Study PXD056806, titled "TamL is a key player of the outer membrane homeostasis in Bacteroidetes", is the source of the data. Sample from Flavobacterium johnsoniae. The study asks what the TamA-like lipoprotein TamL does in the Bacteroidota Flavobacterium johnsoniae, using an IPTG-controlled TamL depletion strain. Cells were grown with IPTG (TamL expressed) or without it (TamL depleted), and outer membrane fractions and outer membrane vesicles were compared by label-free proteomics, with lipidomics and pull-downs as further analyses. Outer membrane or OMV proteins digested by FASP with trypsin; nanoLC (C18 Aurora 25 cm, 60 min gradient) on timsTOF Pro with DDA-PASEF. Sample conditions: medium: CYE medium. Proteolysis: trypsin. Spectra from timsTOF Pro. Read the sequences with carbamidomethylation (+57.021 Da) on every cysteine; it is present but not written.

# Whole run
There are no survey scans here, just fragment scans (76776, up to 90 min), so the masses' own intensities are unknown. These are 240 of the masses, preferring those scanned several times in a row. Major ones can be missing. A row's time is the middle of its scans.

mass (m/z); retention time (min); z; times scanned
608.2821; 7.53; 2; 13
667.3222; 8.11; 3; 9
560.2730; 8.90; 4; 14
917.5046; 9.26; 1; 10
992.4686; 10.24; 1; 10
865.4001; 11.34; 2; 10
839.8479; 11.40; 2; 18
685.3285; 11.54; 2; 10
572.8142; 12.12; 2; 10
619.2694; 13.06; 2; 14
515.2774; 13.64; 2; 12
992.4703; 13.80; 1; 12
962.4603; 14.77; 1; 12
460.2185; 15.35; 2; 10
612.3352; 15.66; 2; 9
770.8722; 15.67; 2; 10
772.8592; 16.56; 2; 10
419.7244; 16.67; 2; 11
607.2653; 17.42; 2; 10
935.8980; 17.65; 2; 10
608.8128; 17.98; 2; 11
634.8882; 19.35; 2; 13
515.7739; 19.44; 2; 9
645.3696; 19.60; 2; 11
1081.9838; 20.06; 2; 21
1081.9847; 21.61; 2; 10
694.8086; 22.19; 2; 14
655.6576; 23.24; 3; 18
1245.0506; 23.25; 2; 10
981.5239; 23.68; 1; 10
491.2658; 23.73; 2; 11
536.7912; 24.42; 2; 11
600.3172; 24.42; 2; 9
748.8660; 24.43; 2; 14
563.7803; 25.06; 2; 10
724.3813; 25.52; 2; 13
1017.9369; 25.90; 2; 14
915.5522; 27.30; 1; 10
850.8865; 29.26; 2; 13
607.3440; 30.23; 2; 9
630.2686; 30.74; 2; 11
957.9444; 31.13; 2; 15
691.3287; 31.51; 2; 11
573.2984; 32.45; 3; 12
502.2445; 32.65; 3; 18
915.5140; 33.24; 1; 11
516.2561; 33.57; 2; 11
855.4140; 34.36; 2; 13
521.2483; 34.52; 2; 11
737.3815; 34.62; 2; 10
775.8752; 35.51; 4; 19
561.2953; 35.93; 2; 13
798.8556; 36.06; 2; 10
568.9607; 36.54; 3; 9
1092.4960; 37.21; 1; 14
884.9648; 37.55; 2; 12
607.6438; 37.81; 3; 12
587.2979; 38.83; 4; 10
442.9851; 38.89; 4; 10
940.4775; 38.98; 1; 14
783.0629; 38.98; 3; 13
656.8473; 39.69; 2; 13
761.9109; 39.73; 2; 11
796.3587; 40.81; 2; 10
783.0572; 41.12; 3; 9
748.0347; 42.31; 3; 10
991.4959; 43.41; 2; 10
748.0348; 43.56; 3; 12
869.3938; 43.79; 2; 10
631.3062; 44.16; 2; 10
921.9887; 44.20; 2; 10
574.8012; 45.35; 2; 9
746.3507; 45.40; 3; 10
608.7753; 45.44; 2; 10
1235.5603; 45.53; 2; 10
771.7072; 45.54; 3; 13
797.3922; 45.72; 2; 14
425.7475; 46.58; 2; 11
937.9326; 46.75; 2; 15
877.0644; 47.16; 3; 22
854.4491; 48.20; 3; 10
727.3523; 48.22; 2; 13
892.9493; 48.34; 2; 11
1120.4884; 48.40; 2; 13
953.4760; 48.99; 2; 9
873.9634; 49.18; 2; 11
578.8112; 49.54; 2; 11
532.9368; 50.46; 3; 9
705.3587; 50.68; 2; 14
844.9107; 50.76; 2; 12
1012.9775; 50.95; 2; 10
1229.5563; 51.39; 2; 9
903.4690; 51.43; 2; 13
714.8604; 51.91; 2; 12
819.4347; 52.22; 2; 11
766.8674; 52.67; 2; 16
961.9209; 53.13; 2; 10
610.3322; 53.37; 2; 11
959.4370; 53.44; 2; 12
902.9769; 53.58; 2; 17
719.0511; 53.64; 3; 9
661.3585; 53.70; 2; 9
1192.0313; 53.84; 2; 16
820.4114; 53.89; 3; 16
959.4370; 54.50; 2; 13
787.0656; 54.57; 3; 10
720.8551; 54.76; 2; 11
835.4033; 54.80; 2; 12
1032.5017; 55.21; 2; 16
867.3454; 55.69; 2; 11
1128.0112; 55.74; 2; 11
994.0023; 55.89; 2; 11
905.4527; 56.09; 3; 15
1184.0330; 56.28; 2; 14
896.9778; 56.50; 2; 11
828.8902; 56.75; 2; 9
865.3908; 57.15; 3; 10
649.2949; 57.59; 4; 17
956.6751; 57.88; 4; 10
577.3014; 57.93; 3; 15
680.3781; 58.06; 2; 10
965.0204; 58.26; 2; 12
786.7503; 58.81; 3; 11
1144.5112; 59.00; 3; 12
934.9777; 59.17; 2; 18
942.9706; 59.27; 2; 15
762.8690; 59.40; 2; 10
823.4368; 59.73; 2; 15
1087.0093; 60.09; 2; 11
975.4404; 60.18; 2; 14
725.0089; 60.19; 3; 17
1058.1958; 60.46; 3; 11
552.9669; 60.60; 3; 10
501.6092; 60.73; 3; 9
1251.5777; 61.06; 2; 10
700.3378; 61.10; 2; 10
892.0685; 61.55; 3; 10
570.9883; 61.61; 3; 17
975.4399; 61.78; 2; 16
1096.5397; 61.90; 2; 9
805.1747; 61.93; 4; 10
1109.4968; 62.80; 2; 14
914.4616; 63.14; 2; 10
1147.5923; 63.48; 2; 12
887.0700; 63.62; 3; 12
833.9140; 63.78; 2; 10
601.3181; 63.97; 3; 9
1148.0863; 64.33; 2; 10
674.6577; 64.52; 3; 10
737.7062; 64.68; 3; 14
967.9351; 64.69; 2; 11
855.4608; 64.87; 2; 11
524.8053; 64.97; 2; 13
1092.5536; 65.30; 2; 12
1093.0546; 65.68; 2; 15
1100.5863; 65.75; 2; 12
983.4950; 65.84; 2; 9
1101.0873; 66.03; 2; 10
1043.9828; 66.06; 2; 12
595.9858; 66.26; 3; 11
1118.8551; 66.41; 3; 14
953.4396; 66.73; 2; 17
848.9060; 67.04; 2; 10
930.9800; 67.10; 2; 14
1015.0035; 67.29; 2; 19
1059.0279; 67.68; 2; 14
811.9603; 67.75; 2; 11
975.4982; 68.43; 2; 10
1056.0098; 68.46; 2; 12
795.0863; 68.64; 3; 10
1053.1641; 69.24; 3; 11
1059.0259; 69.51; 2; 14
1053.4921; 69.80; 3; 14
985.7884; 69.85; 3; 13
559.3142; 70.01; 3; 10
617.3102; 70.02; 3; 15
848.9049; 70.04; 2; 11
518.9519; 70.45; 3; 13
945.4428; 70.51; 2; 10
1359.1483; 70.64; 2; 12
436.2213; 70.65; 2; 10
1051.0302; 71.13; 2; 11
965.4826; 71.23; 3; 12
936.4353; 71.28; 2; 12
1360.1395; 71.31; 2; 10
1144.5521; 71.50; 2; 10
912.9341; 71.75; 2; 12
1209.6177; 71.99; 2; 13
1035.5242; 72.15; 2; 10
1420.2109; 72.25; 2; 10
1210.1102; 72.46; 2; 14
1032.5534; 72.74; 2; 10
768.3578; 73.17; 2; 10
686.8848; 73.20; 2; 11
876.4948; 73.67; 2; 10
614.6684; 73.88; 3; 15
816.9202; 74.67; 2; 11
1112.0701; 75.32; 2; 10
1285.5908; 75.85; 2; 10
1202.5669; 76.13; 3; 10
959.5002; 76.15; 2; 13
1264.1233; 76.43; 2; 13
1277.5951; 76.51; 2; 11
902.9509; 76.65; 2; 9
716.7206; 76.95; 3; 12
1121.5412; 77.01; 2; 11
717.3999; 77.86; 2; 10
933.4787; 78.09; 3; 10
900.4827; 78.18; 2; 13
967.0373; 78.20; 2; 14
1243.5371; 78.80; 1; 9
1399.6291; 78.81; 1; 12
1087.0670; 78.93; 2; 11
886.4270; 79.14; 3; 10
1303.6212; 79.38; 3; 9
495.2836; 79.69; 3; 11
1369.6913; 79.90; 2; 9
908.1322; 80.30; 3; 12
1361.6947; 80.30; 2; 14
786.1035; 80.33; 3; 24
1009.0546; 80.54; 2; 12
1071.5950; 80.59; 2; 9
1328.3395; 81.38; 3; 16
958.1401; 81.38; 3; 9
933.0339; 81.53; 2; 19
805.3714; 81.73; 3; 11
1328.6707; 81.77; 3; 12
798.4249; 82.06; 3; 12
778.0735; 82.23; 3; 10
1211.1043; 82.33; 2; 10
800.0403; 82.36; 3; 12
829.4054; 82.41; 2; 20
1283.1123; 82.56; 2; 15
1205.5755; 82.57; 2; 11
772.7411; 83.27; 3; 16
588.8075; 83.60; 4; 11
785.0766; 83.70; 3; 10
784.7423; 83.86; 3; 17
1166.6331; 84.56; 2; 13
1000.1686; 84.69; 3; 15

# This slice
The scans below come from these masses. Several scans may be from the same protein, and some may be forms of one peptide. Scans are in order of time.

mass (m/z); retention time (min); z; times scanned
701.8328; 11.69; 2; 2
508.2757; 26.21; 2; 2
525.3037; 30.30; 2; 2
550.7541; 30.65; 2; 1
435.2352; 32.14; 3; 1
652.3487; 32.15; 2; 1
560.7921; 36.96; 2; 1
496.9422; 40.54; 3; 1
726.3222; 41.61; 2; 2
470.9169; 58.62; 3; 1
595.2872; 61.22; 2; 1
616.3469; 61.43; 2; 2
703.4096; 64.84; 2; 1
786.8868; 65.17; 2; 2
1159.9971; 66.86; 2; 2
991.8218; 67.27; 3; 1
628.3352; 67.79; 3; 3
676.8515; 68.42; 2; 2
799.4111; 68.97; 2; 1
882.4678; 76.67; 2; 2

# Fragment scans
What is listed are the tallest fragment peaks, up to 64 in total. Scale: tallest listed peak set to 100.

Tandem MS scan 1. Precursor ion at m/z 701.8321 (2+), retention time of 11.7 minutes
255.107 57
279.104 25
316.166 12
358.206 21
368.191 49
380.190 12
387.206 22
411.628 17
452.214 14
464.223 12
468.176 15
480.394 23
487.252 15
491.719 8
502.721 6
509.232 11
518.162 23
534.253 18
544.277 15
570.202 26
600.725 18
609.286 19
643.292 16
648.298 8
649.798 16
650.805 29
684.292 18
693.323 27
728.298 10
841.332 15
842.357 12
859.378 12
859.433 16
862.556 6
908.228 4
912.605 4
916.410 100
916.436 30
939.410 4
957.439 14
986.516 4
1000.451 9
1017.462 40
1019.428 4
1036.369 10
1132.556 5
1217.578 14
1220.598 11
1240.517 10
Candidates:
* NASITGPNNAGDGSK (probable)
What each peak is: 916.410: y10+, 255.107: b3-H2O+, 368.191: b4-H2O+, 1017.462: y11+, 693.323: precursor-NH3++, 609.286: y13++, 534.253: y6+, 544.277: b6+, 487.252: b5+, 1217.578: y13+, 859.378: y9+, 842.357: y9-NH3+, 509.232: y11++, 1000.451: y11-NH3+, 648.298: y7+

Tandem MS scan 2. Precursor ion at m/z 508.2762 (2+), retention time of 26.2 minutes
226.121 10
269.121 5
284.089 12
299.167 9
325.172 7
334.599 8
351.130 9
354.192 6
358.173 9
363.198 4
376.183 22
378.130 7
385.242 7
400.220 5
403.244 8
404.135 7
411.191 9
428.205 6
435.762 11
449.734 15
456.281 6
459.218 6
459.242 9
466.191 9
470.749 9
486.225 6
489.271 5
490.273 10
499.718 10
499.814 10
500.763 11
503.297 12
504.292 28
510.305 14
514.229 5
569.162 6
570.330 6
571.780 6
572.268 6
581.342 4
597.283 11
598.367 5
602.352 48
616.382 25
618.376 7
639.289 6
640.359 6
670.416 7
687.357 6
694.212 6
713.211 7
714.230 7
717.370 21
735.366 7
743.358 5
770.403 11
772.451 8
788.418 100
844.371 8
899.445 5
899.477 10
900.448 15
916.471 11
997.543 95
Candidates:
* VQADLIDNK (confident)
What each peak is: 788.418: y7+, 602.352: y5+, 376.183: y3+, 717.370: y6+, 449.734: y8-H2O++, 770.403: y7-H2O+, 916.471: y8+, 358.173: y3-H2O+, 299.167: b3+, 640.359: b6+, 899.445: y8-NH3+, 489.271: y4+

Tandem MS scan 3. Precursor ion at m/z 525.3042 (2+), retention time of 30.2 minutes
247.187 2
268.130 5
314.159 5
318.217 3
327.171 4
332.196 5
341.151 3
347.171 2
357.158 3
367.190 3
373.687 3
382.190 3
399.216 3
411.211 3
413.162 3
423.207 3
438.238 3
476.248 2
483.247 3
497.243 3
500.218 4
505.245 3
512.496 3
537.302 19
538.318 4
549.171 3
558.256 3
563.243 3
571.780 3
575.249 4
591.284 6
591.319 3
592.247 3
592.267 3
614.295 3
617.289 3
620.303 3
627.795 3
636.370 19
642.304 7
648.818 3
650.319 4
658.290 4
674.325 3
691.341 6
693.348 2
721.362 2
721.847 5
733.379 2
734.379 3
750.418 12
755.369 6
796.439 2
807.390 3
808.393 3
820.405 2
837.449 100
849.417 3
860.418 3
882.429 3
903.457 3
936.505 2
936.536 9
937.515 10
Candidates:
* IVSNVGYAVK (confident)
What each peak is: 837.449: y8+, 636.370: y6+, 537.302: y5+, 750.418: y7+, 733.379: b7+, 820.405: y8-NH3+, 936.505: y9+

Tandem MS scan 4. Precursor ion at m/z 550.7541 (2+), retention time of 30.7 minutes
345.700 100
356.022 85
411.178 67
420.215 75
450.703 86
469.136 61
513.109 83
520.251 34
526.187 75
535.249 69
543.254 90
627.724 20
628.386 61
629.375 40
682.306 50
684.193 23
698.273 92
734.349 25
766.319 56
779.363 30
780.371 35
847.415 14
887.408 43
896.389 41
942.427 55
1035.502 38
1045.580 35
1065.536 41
Candidates:
* GTYPFDGSTR (confident)
What each peak is: 420.215: y4+, 535.249: y5+, 942.427: y8+, 682.306: y6+, 779.363: y7+

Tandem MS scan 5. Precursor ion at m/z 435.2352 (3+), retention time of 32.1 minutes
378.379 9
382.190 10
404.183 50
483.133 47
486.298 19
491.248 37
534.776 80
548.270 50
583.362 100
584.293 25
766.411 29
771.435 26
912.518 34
Candidates:
* IDYTDLPNKPK (probable)
What each peak is: 583.362: y5+, 912.518: y8+, 486.298: y4+

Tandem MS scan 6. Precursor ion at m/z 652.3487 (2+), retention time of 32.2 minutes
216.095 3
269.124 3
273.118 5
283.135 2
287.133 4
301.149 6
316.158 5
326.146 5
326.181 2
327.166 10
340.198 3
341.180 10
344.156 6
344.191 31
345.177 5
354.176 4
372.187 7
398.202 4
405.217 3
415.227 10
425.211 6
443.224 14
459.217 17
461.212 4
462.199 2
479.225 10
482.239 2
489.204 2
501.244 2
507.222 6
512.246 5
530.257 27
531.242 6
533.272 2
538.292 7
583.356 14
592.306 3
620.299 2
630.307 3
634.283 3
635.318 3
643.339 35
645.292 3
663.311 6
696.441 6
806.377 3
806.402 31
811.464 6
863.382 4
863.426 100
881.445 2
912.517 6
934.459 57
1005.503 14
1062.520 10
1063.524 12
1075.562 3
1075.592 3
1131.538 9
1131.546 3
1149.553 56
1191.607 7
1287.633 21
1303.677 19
Candidates:
* IDYTDLPNKPK (probable)
What each peak is: 643.339: precursor-H2O++, 583.356: y5+, 538.292: y9++, 696.441: y6+, 912.517: y8+, 811.464: y7+

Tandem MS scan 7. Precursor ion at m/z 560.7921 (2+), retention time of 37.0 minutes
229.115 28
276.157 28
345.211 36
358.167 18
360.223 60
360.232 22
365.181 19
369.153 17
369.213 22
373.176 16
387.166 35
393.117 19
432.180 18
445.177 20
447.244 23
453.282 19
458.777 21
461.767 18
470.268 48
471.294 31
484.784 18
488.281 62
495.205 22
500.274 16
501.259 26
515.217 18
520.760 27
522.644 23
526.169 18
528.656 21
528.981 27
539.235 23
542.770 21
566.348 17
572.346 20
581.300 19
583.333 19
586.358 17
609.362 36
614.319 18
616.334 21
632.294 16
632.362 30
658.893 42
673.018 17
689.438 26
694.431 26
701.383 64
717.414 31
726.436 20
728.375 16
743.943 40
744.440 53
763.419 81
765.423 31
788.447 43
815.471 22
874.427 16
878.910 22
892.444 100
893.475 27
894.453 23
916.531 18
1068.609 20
Candidates:
* DLEFQQVNK (possible)
What each peak is: 892.444: y7+, 763.419: y6+, 488.281: y4+, 360.223: y3+, 470.268: y4-H2O+, 229.115: b2+, 616.334: y5+, 358.167: b3+, 874.427: y7-H2O+

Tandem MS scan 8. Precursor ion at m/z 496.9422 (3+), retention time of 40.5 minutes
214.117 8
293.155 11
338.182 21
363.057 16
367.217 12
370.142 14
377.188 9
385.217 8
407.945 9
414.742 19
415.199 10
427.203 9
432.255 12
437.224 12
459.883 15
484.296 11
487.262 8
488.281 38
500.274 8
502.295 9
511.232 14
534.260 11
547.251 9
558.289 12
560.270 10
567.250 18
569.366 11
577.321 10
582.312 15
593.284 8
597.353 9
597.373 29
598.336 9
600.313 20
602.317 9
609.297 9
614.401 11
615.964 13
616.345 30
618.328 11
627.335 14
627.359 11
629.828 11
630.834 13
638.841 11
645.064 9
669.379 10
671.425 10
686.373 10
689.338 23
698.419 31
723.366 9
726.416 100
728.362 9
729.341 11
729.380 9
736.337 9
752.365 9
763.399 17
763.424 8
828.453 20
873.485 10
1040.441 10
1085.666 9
Candidates:
* VIRDLEFQQVNK (confident)
What each peak is: 726.416: b6+, 488.281: y4+, 698.419: a6+, 616.345: y5+, 597.373: b5+, 763.399: y6+, 484.296: b4+, 629.828: y10-H2O++, 638.841: y10++, 873.485: b7+, 686.373: y11-H2O++, 385.217: int IRD

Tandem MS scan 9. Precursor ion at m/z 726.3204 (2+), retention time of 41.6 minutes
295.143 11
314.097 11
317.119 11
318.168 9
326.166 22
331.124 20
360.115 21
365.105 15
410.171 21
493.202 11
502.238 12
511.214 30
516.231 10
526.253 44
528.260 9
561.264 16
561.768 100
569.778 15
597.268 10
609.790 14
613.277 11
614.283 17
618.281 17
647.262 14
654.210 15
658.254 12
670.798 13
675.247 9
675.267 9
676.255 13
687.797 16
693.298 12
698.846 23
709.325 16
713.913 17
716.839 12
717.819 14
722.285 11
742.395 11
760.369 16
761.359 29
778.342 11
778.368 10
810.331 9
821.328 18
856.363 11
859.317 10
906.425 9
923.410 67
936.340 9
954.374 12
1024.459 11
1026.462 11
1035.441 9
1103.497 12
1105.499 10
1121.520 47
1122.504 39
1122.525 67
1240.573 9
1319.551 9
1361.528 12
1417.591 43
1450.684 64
Candidates:
* TDNPTYFSYDTK (confident)
What each peak is: 923.410: y7+, 1121.520: y9+, 526.253: y4+, 511.214: b5-H2O+, 410.171: b4-H2O+, 331.124: b3+, 618.281: y10++, 561.264: y9++, 717.819: precursor-NH3++, 1103.497: y9-H2O+, 314.097: b3-NH3+, 613.277: y5+, 1024.459: y8+, 675.267: b6-NH3+

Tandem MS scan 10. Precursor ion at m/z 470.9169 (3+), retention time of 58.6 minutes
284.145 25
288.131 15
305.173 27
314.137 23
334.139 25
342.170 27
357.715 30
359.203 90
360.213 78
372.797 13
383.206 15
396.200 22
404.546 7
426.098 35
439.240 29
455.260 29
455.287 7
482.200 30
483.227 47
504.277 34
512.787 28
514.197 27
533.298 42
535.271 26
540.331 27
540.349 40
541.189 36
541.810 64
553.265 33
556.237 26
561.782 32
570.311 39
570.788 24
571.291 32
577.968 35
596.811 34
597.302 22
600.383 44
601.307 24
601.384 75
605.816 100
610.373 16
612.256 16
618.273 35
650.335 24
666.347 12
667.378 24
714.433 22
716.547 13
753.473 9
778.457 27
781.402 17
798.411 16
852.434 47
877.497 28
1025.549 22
Candidates:
* SLADFYNKLPSR (confident)
What each peak is: 605.816: y10++, 359.203: y3+, 600.383: y5+, 504.277: y8-NH3++, 596.811: y10-H2O++, 561.782: y9-NH3++, 357.715: y6++, 439.240: y7++, 455.260: y4-NH3+, 877.497: y7+, 512.787: y8++, 334.139: int ADF, 597.302: y10-NH3++, 714.433: y6+

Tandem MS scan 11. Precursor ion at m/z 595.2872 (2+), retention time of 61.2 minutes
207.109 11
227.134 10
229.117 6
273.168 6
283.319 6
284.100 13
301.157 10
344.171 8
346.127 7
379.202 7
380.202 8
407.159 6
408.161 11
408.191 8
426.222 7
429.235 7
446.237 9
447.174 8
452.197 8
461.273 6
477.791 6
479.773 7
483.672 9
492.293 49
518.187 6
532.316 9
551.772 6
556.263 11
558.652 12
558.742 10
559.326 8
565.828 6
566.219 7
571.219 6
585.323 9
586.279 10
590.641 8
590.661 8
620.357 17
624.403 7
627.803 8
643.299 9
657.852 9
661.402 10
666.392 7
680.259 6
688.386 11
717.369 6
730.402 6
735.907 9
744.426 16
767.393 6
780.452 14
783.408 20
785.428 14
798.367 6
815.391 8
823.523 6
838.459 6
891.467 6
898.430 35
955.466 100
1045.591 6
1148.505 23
Candidates:
* SFGDYQIGFR (confident)
What each peak is: 955.466: y8+, 492.293: y4+, 898.430: y7+, 783.408: y6+, 620.357: y5+, 207.109: a2+, 586.279: precursor-H2O++, 379.202: y3+, 551.772: y9++, 680.259: b6-H2O+, 407.159: b4+

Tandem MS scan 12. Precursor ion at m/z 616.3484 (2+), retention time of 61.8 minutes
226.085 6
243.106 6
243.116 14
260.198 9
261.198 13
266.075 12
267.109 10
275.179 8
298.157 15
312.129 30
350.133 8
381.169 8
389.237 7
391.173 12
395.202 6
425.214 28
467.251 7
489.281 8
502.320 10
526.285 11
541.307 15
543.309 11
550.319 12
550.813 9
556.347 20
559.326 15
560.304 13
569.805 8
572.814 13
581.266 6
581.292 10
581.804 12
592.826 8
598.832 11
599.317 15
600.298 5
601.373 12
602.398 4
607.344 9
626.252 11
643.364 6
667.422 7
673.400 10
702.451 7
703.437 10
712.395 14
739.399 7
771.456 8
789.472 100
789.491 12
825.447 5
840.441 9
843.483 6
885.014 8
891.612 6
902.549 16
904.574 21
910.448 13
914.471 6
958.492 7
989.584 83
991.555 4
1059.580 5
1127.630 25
Candidates:
* NQSISTVLELK (confident)
What each peak is: 789.472: y7+, 989.584: y9+, 312.129: b3-H2O+, 425.214: b4-H2O+, 902.549: y8+, 559.326: y10++, 550.319: y10-H2O++, 502.320: y4+, 550.813: y10-NH3++, 607.344: precursor-H2O++, 260.198: y2+, 771.456: y7-H2O+, 389.237: y3+, 702.451: y6+, 226.085: b2-NH3+, 243.106: b2+, 825.447: b8-H2O+

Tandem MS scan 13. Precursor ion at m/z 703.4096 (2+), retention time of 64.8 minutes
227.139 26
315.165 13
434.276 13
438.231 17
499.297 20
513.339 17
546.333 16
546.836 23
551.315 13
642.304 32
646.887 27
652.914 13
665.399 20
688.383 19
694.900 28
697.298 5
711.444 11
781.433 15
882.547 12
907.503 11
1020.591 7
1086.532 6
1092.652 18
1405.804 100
Candidates:
* NSLAIDKIIAGYK (probable)
What each peak is: 1405.804: precursor+, 694.900: precursor-NH3++, 499.297: b5+, 438.231: y4+, 546.333: y10++, 315.165: b3+, 551.315: y5+, 907.503: y8+, 1020.591: y9+

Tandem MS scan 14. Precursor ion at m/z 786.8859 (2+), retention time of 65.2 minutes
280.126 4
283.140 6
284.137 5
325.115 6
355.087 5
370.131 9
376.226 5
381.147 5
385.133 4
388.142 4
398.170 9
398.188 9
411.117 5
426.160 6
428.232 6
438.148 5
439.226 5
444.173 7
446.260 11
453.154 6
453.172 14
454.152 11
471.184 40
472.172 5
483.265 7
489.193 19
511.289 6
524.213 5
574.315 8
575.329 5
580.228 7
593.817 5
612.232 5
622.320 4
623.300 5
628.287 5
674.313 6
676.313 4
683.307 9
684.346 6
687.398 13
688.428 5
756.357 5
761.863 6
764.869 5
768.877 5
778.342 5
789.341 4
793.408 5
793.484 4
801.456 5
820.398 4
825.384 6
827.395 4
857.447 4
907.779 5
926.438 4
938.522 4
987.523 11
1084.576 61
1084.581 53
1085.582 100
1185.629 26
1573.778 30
Candidates:
* NGDTTPWNIQADLK (confident)
What each peak is: 1084.576: y9+, 471.184: b5-H2O+, 1185.629: y10+, 489.193: b5+, 687.398: y6+, 446.260: y4+, 987.523: y8+, 370.131: b4-H2O+, 574.315: y5+, 801.456: y7+, 472.172: b5-NH3+, 388.142: b4+

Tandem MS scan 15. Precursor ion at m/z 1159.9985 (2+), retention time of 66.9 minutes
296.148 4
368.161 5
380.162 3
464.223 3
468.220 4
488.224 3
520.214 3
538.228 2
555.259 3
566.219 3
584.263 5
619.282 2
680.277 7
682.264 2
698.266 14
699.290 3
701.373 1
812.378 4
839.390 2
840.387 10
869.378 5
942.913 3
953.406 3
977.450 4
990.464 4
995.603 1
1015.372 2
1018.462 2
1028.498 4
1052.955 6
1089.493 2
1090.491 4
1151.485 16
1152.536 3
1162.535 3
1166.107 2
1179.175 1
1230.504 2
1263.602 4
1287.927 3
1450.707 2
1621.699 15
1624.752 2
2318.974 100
Candidates:
* TNYGFDPGTYNSYNNFAMSR (probable)
What each peak is: 2318.974: precursor+, 1151.485: precursor-NH3++, 1621.699: y14+, 698.266: b6+, 680.277: b6-H2O+, 368.161: int YGF, 953.406: b9+, 464.223: y4+, 566.219: b5-NH3+, 839.390: y7+, 1089.493: y9+, 1230.504: b11+

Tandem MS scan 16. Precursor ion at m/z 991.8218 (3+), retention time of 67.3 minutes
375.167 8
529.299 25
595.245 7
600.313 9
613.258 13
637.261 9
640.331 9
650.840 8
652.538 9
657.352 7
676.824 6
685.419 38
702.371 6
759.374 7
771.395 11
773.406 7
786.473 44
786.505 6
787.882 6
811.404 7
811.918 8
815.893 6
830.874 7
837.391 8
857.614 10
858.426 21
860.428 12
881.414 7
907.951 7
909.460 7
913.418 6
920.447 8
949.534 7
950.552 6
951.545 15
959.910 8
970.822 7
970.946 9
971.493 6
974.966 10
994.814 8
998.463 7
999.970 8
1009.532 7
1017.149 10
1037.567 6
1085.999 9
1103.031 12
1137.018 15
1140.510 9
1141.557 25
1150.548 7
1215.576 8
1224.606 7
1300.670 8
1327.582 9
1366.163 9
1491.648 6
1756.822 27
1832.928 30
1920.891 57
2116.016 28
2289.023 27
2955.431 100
Candidates:
* LSTQVQNSPADPNYGTTYSYTPLSQIK (probable)
What each peak is: 786.473: y7+, 685.419: y6+, 2116.016: y19+, 1756.822: b17-H2O+, 2289.023: b21+, 529.299: b5+, 1141.557: b11+, 858.426: b8+, 771.395: b7+, 640.331: b6-NH3+, 600.313: y10++, 375.167: int PNY, 650.840: y11++, 1300.670: y11+, 811.404: y14++, 949.534: y8+, 1150.548: y21-NH3++, 657.352: b6+, 907.951: y16-H2O++

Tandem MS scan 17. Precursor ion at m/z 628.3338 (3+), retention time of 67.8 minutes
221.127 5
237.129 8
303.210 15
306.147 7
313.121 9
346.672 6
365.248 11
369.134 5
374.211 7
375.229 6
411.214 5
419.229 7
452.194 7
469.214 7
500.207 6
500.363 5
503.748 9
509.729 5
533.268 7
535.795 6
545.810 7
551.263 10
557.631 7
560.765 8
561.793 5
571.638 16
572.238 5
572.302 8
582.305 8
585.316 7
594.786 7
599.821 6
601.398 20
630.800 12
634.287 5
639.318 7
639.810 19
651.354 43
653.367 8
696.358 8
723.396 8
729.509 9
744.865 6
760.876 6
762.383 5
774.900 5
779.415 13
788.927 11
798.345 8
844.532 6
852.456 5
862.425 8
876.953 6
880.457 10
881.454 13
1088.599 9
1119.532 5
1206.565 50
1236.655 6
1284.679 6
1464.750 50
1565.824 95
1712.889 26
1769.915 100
Candidates:
* IGFTYNVDEDKTLVLR (confident)
What each peak is: 1769.915: y15+, 1565.824: y13+, 1464.750: y12+, 651.354: y11++, 1712.889: y14+, 601.398: y5+, 571.638: y14+++, 365.248: y6++, 1088.599: y9+, 729.509: y6+, 419.229: b4+, 306.147: int GFT, 844.532: y7+, 535.795: y9-H2O++, 876.953: y15-NH3++, 1284.679: y11-NH3+, 500.363: y4+, 774.900: y13-NH3++

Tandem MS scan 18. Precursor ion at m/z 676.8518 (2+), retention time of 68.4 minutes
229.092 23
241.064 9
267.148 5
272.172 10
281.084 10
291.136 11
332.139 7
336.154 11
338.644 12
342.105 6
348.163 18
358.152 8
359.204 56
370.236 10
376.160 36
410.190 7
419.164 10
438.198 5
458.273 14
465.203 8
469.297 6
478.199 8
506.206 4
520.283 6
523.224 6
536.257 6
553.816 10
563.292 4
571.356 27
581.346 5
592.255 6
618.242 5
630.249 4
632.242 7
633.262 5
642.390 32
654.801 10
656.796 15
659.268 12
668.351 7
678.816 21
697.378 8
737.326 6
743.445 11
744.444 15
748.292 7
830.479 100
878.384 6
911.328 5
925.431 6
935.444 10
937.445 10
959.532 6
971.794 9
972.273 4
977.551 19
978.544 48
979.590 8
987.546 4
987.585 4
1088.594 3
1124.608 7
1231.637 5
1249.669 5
Candidates:
* NNFFSTALVSPR (confident)
What each peak is: 830.479: y8+, 359.204: y3+, 376.160: b3+, 642.390: y6+, 571.356: y5+, 229.092: b2+, 977.551: y9+, 348.163: a3+, 458.273: y4+, 336.154: int FST, 743.445: y7+, 272.172: y2+, 358.152: b3-H2O+, 668.351: precursor-NH3++, 1124.608: y10+, 959.532: y9-H2O+, 523.224: b4+, 592.255: b5-H2O+, 506.206: b4-NH3+

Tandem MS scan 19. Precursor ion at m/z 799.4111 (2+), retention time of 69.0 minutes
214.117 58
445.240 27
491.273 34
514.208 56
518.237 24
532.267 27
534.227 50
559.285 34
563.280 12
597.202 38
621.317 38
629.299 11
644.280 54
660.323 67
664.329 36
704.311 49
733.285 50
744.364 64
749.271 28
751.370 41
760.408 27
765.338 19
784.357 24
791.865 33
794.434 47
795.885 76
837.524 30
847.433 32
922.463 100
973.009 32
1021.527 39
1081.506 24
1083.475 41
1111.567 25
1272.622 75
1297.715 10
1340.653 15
Candidates:
* VNLYSVYVQDEIR (probable)
What each peak is: 922.463: y7+, 660.323: y5+, 214.117: b2+, 1021.527: y8+, 559.285: b5-H2O+, 532.267: y4+

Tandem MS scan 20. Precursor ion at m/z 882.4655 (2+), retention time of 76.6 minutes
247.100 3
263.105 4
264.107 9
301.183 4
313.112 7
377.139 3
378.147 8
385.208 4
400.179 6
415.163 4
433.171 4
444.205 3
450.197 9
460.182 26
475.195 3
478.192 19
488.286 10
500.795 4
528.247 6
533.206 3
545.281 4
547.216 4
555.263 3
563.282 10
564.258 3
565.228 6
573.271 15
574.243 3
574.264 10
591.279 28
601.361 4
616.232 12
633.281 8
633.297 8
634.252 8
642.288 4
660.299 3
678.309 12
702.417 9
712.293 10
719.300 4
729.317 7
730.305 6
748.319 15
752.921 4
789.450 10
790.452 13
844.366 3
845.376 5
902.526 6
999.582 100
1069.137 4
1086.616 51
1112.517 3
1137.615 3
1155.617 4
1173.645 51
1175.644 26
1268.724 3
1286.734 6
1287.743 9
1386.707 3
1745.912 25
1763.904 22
Candidates:
* FDNTLSSPLSTIAEIR (confident)
What each peak is: 999.582: y9+, 1086.616: y10+, 1173.645: y11+, 591.279: b5+, 460.182: b4-H2O+, 478.192: b4+, 748.319: b7-NH3+, 573.271: b5-H2O+, 678.309: b6+, 789.450: y7+, 488.286: y4+, 563.282: a5+, 450.197: a4+, 702.417: y6+, 1287.743: y12+ iso1, 1286.734: y12+, 902.526: y8+, 845.376: b8-NH3+, 263.105: b2+, 1155.617: y11-H2O+, 385.208: int LSSP, 601.361: y5+, 574.243: b5-NH3+, 377.139: b3+, 1268.724: y12-H2O+, 660.299: b6-H2O+

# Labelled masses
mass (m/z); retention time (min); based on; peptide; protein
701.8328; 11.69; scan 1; NASITGPNNAGDGSK; TonB-dependent transporter Oar-like beta-barrel domain-containing protein (A5FCY5)
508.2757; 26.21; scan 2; VQADLIDNK; TonB-dependent transporter Oar-like beta-barrel domain-containing protein (A5FCY5)
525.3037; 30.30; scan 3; IVSNVGYAVK; TonB-dependent transporter Oar-like beta-barrel domain-containing protein (A5FCY5)
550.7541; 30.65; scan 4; GTYPFDGSTR; TonB-dependent transporter Oar-like beta-barrel domain-containing protein (A5FCY5)
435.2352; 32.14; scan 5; IDYTDLPNKPK; TonB-dependent transporter Oar-like beta-barrel domain-containing protein (A5FCY5)
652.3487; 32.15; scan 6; IDYTDLPNKPK; TonB-dependent transporter Oar-like beta-barrel domain-containing protein (A5FCY5)
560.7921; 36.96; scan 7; DLEFQQVNK (uncertain); TonB-dependent transporter Oar-like beta-barrel domain-containing protein (A5FCY5), if the peptide is right
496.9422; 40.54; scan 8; VIRDLEFQQVNK; TonB-dependent transporter Oar-like beta-barrel domain-containing protein (A5FCY5)
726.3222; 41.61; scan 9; TDNPTYFSYDTK; TonB-dependent transporter Oar-like beta-barrel domain-containing protein (A5FCY5)
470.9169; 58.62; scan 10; SLADFYNKLPSR; TonB-dependent transporter Oar-like beta-barrel domain-containing protein (A5FCY5)
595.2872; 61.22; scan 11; SFGDYQIGFR; TonB-dependent transporter Oar-like beta-barrel domain-containing protein (A5FCY5)
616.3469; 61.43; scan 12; NQSISTVLELK; TonB-dependent transporter Oar-like beta-barrel domain-containing protein (A5FCY5)
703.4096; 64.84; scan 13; NSLAIDKIIAGYK; TonB-dependent transporter Oar-like beta-barrel domain-containing protein (A5FCY5)
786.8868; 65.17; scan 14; NGDTTPWNIQADLK; TonB-dependent transporter Oar-like beta-barrel domain-containing protein (A5FCY5)
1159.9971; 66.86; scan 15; TNYGFDPGTYNSYNNFAMSR; TonB-dependent transporter Oar-like beta-barrel domain-containing protein (A5FCY5)
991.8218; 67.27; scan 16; LSTQVQNSPADPNYGTTYSYTPLSQIK; TonB-dependent transporter Oar-like beta-barrel domain-containing protein (A5FCY5)
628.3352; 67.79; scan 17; IGFTYNVDEDKTLVLR; TonB-dependent transporter Oar-like beta-barrel domain-containing protein (A5FCY5)
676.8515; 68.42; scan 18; NNFFSTALVSPR; TonB-dependent transporter Oar-like beta-barrel domain-containing protein (A5FCY5)
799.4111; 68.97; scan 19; VNLYSVYVQDEIR; TonB-dependent transporter Oar-like beta-barrel domain-containing protein (A5FCY5)
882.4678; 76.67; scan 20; FDNTLSSPLSTIAEIR; PKD domain containing protein (A5FCL5)

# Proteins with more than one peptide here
- Scans 1, 2, 3, 4, 5, 6, 8, 9, 10, 11, 12, 13, 14, 15, 16, 17, 18 and 19: 17 peptides of TonB-dependent transporter Oar-like beta-barrel domain-containing protein (Fjoh_3920, A5FCY5). These scans cover residues 258-272, 276-285, 341-360, 408-418, 521-532, 535-544, 557-569, 582-647, 708-716, 725-737, 747-770, 863-872 and 965-978 of its 1071 residues. Scan 7 may belong here too.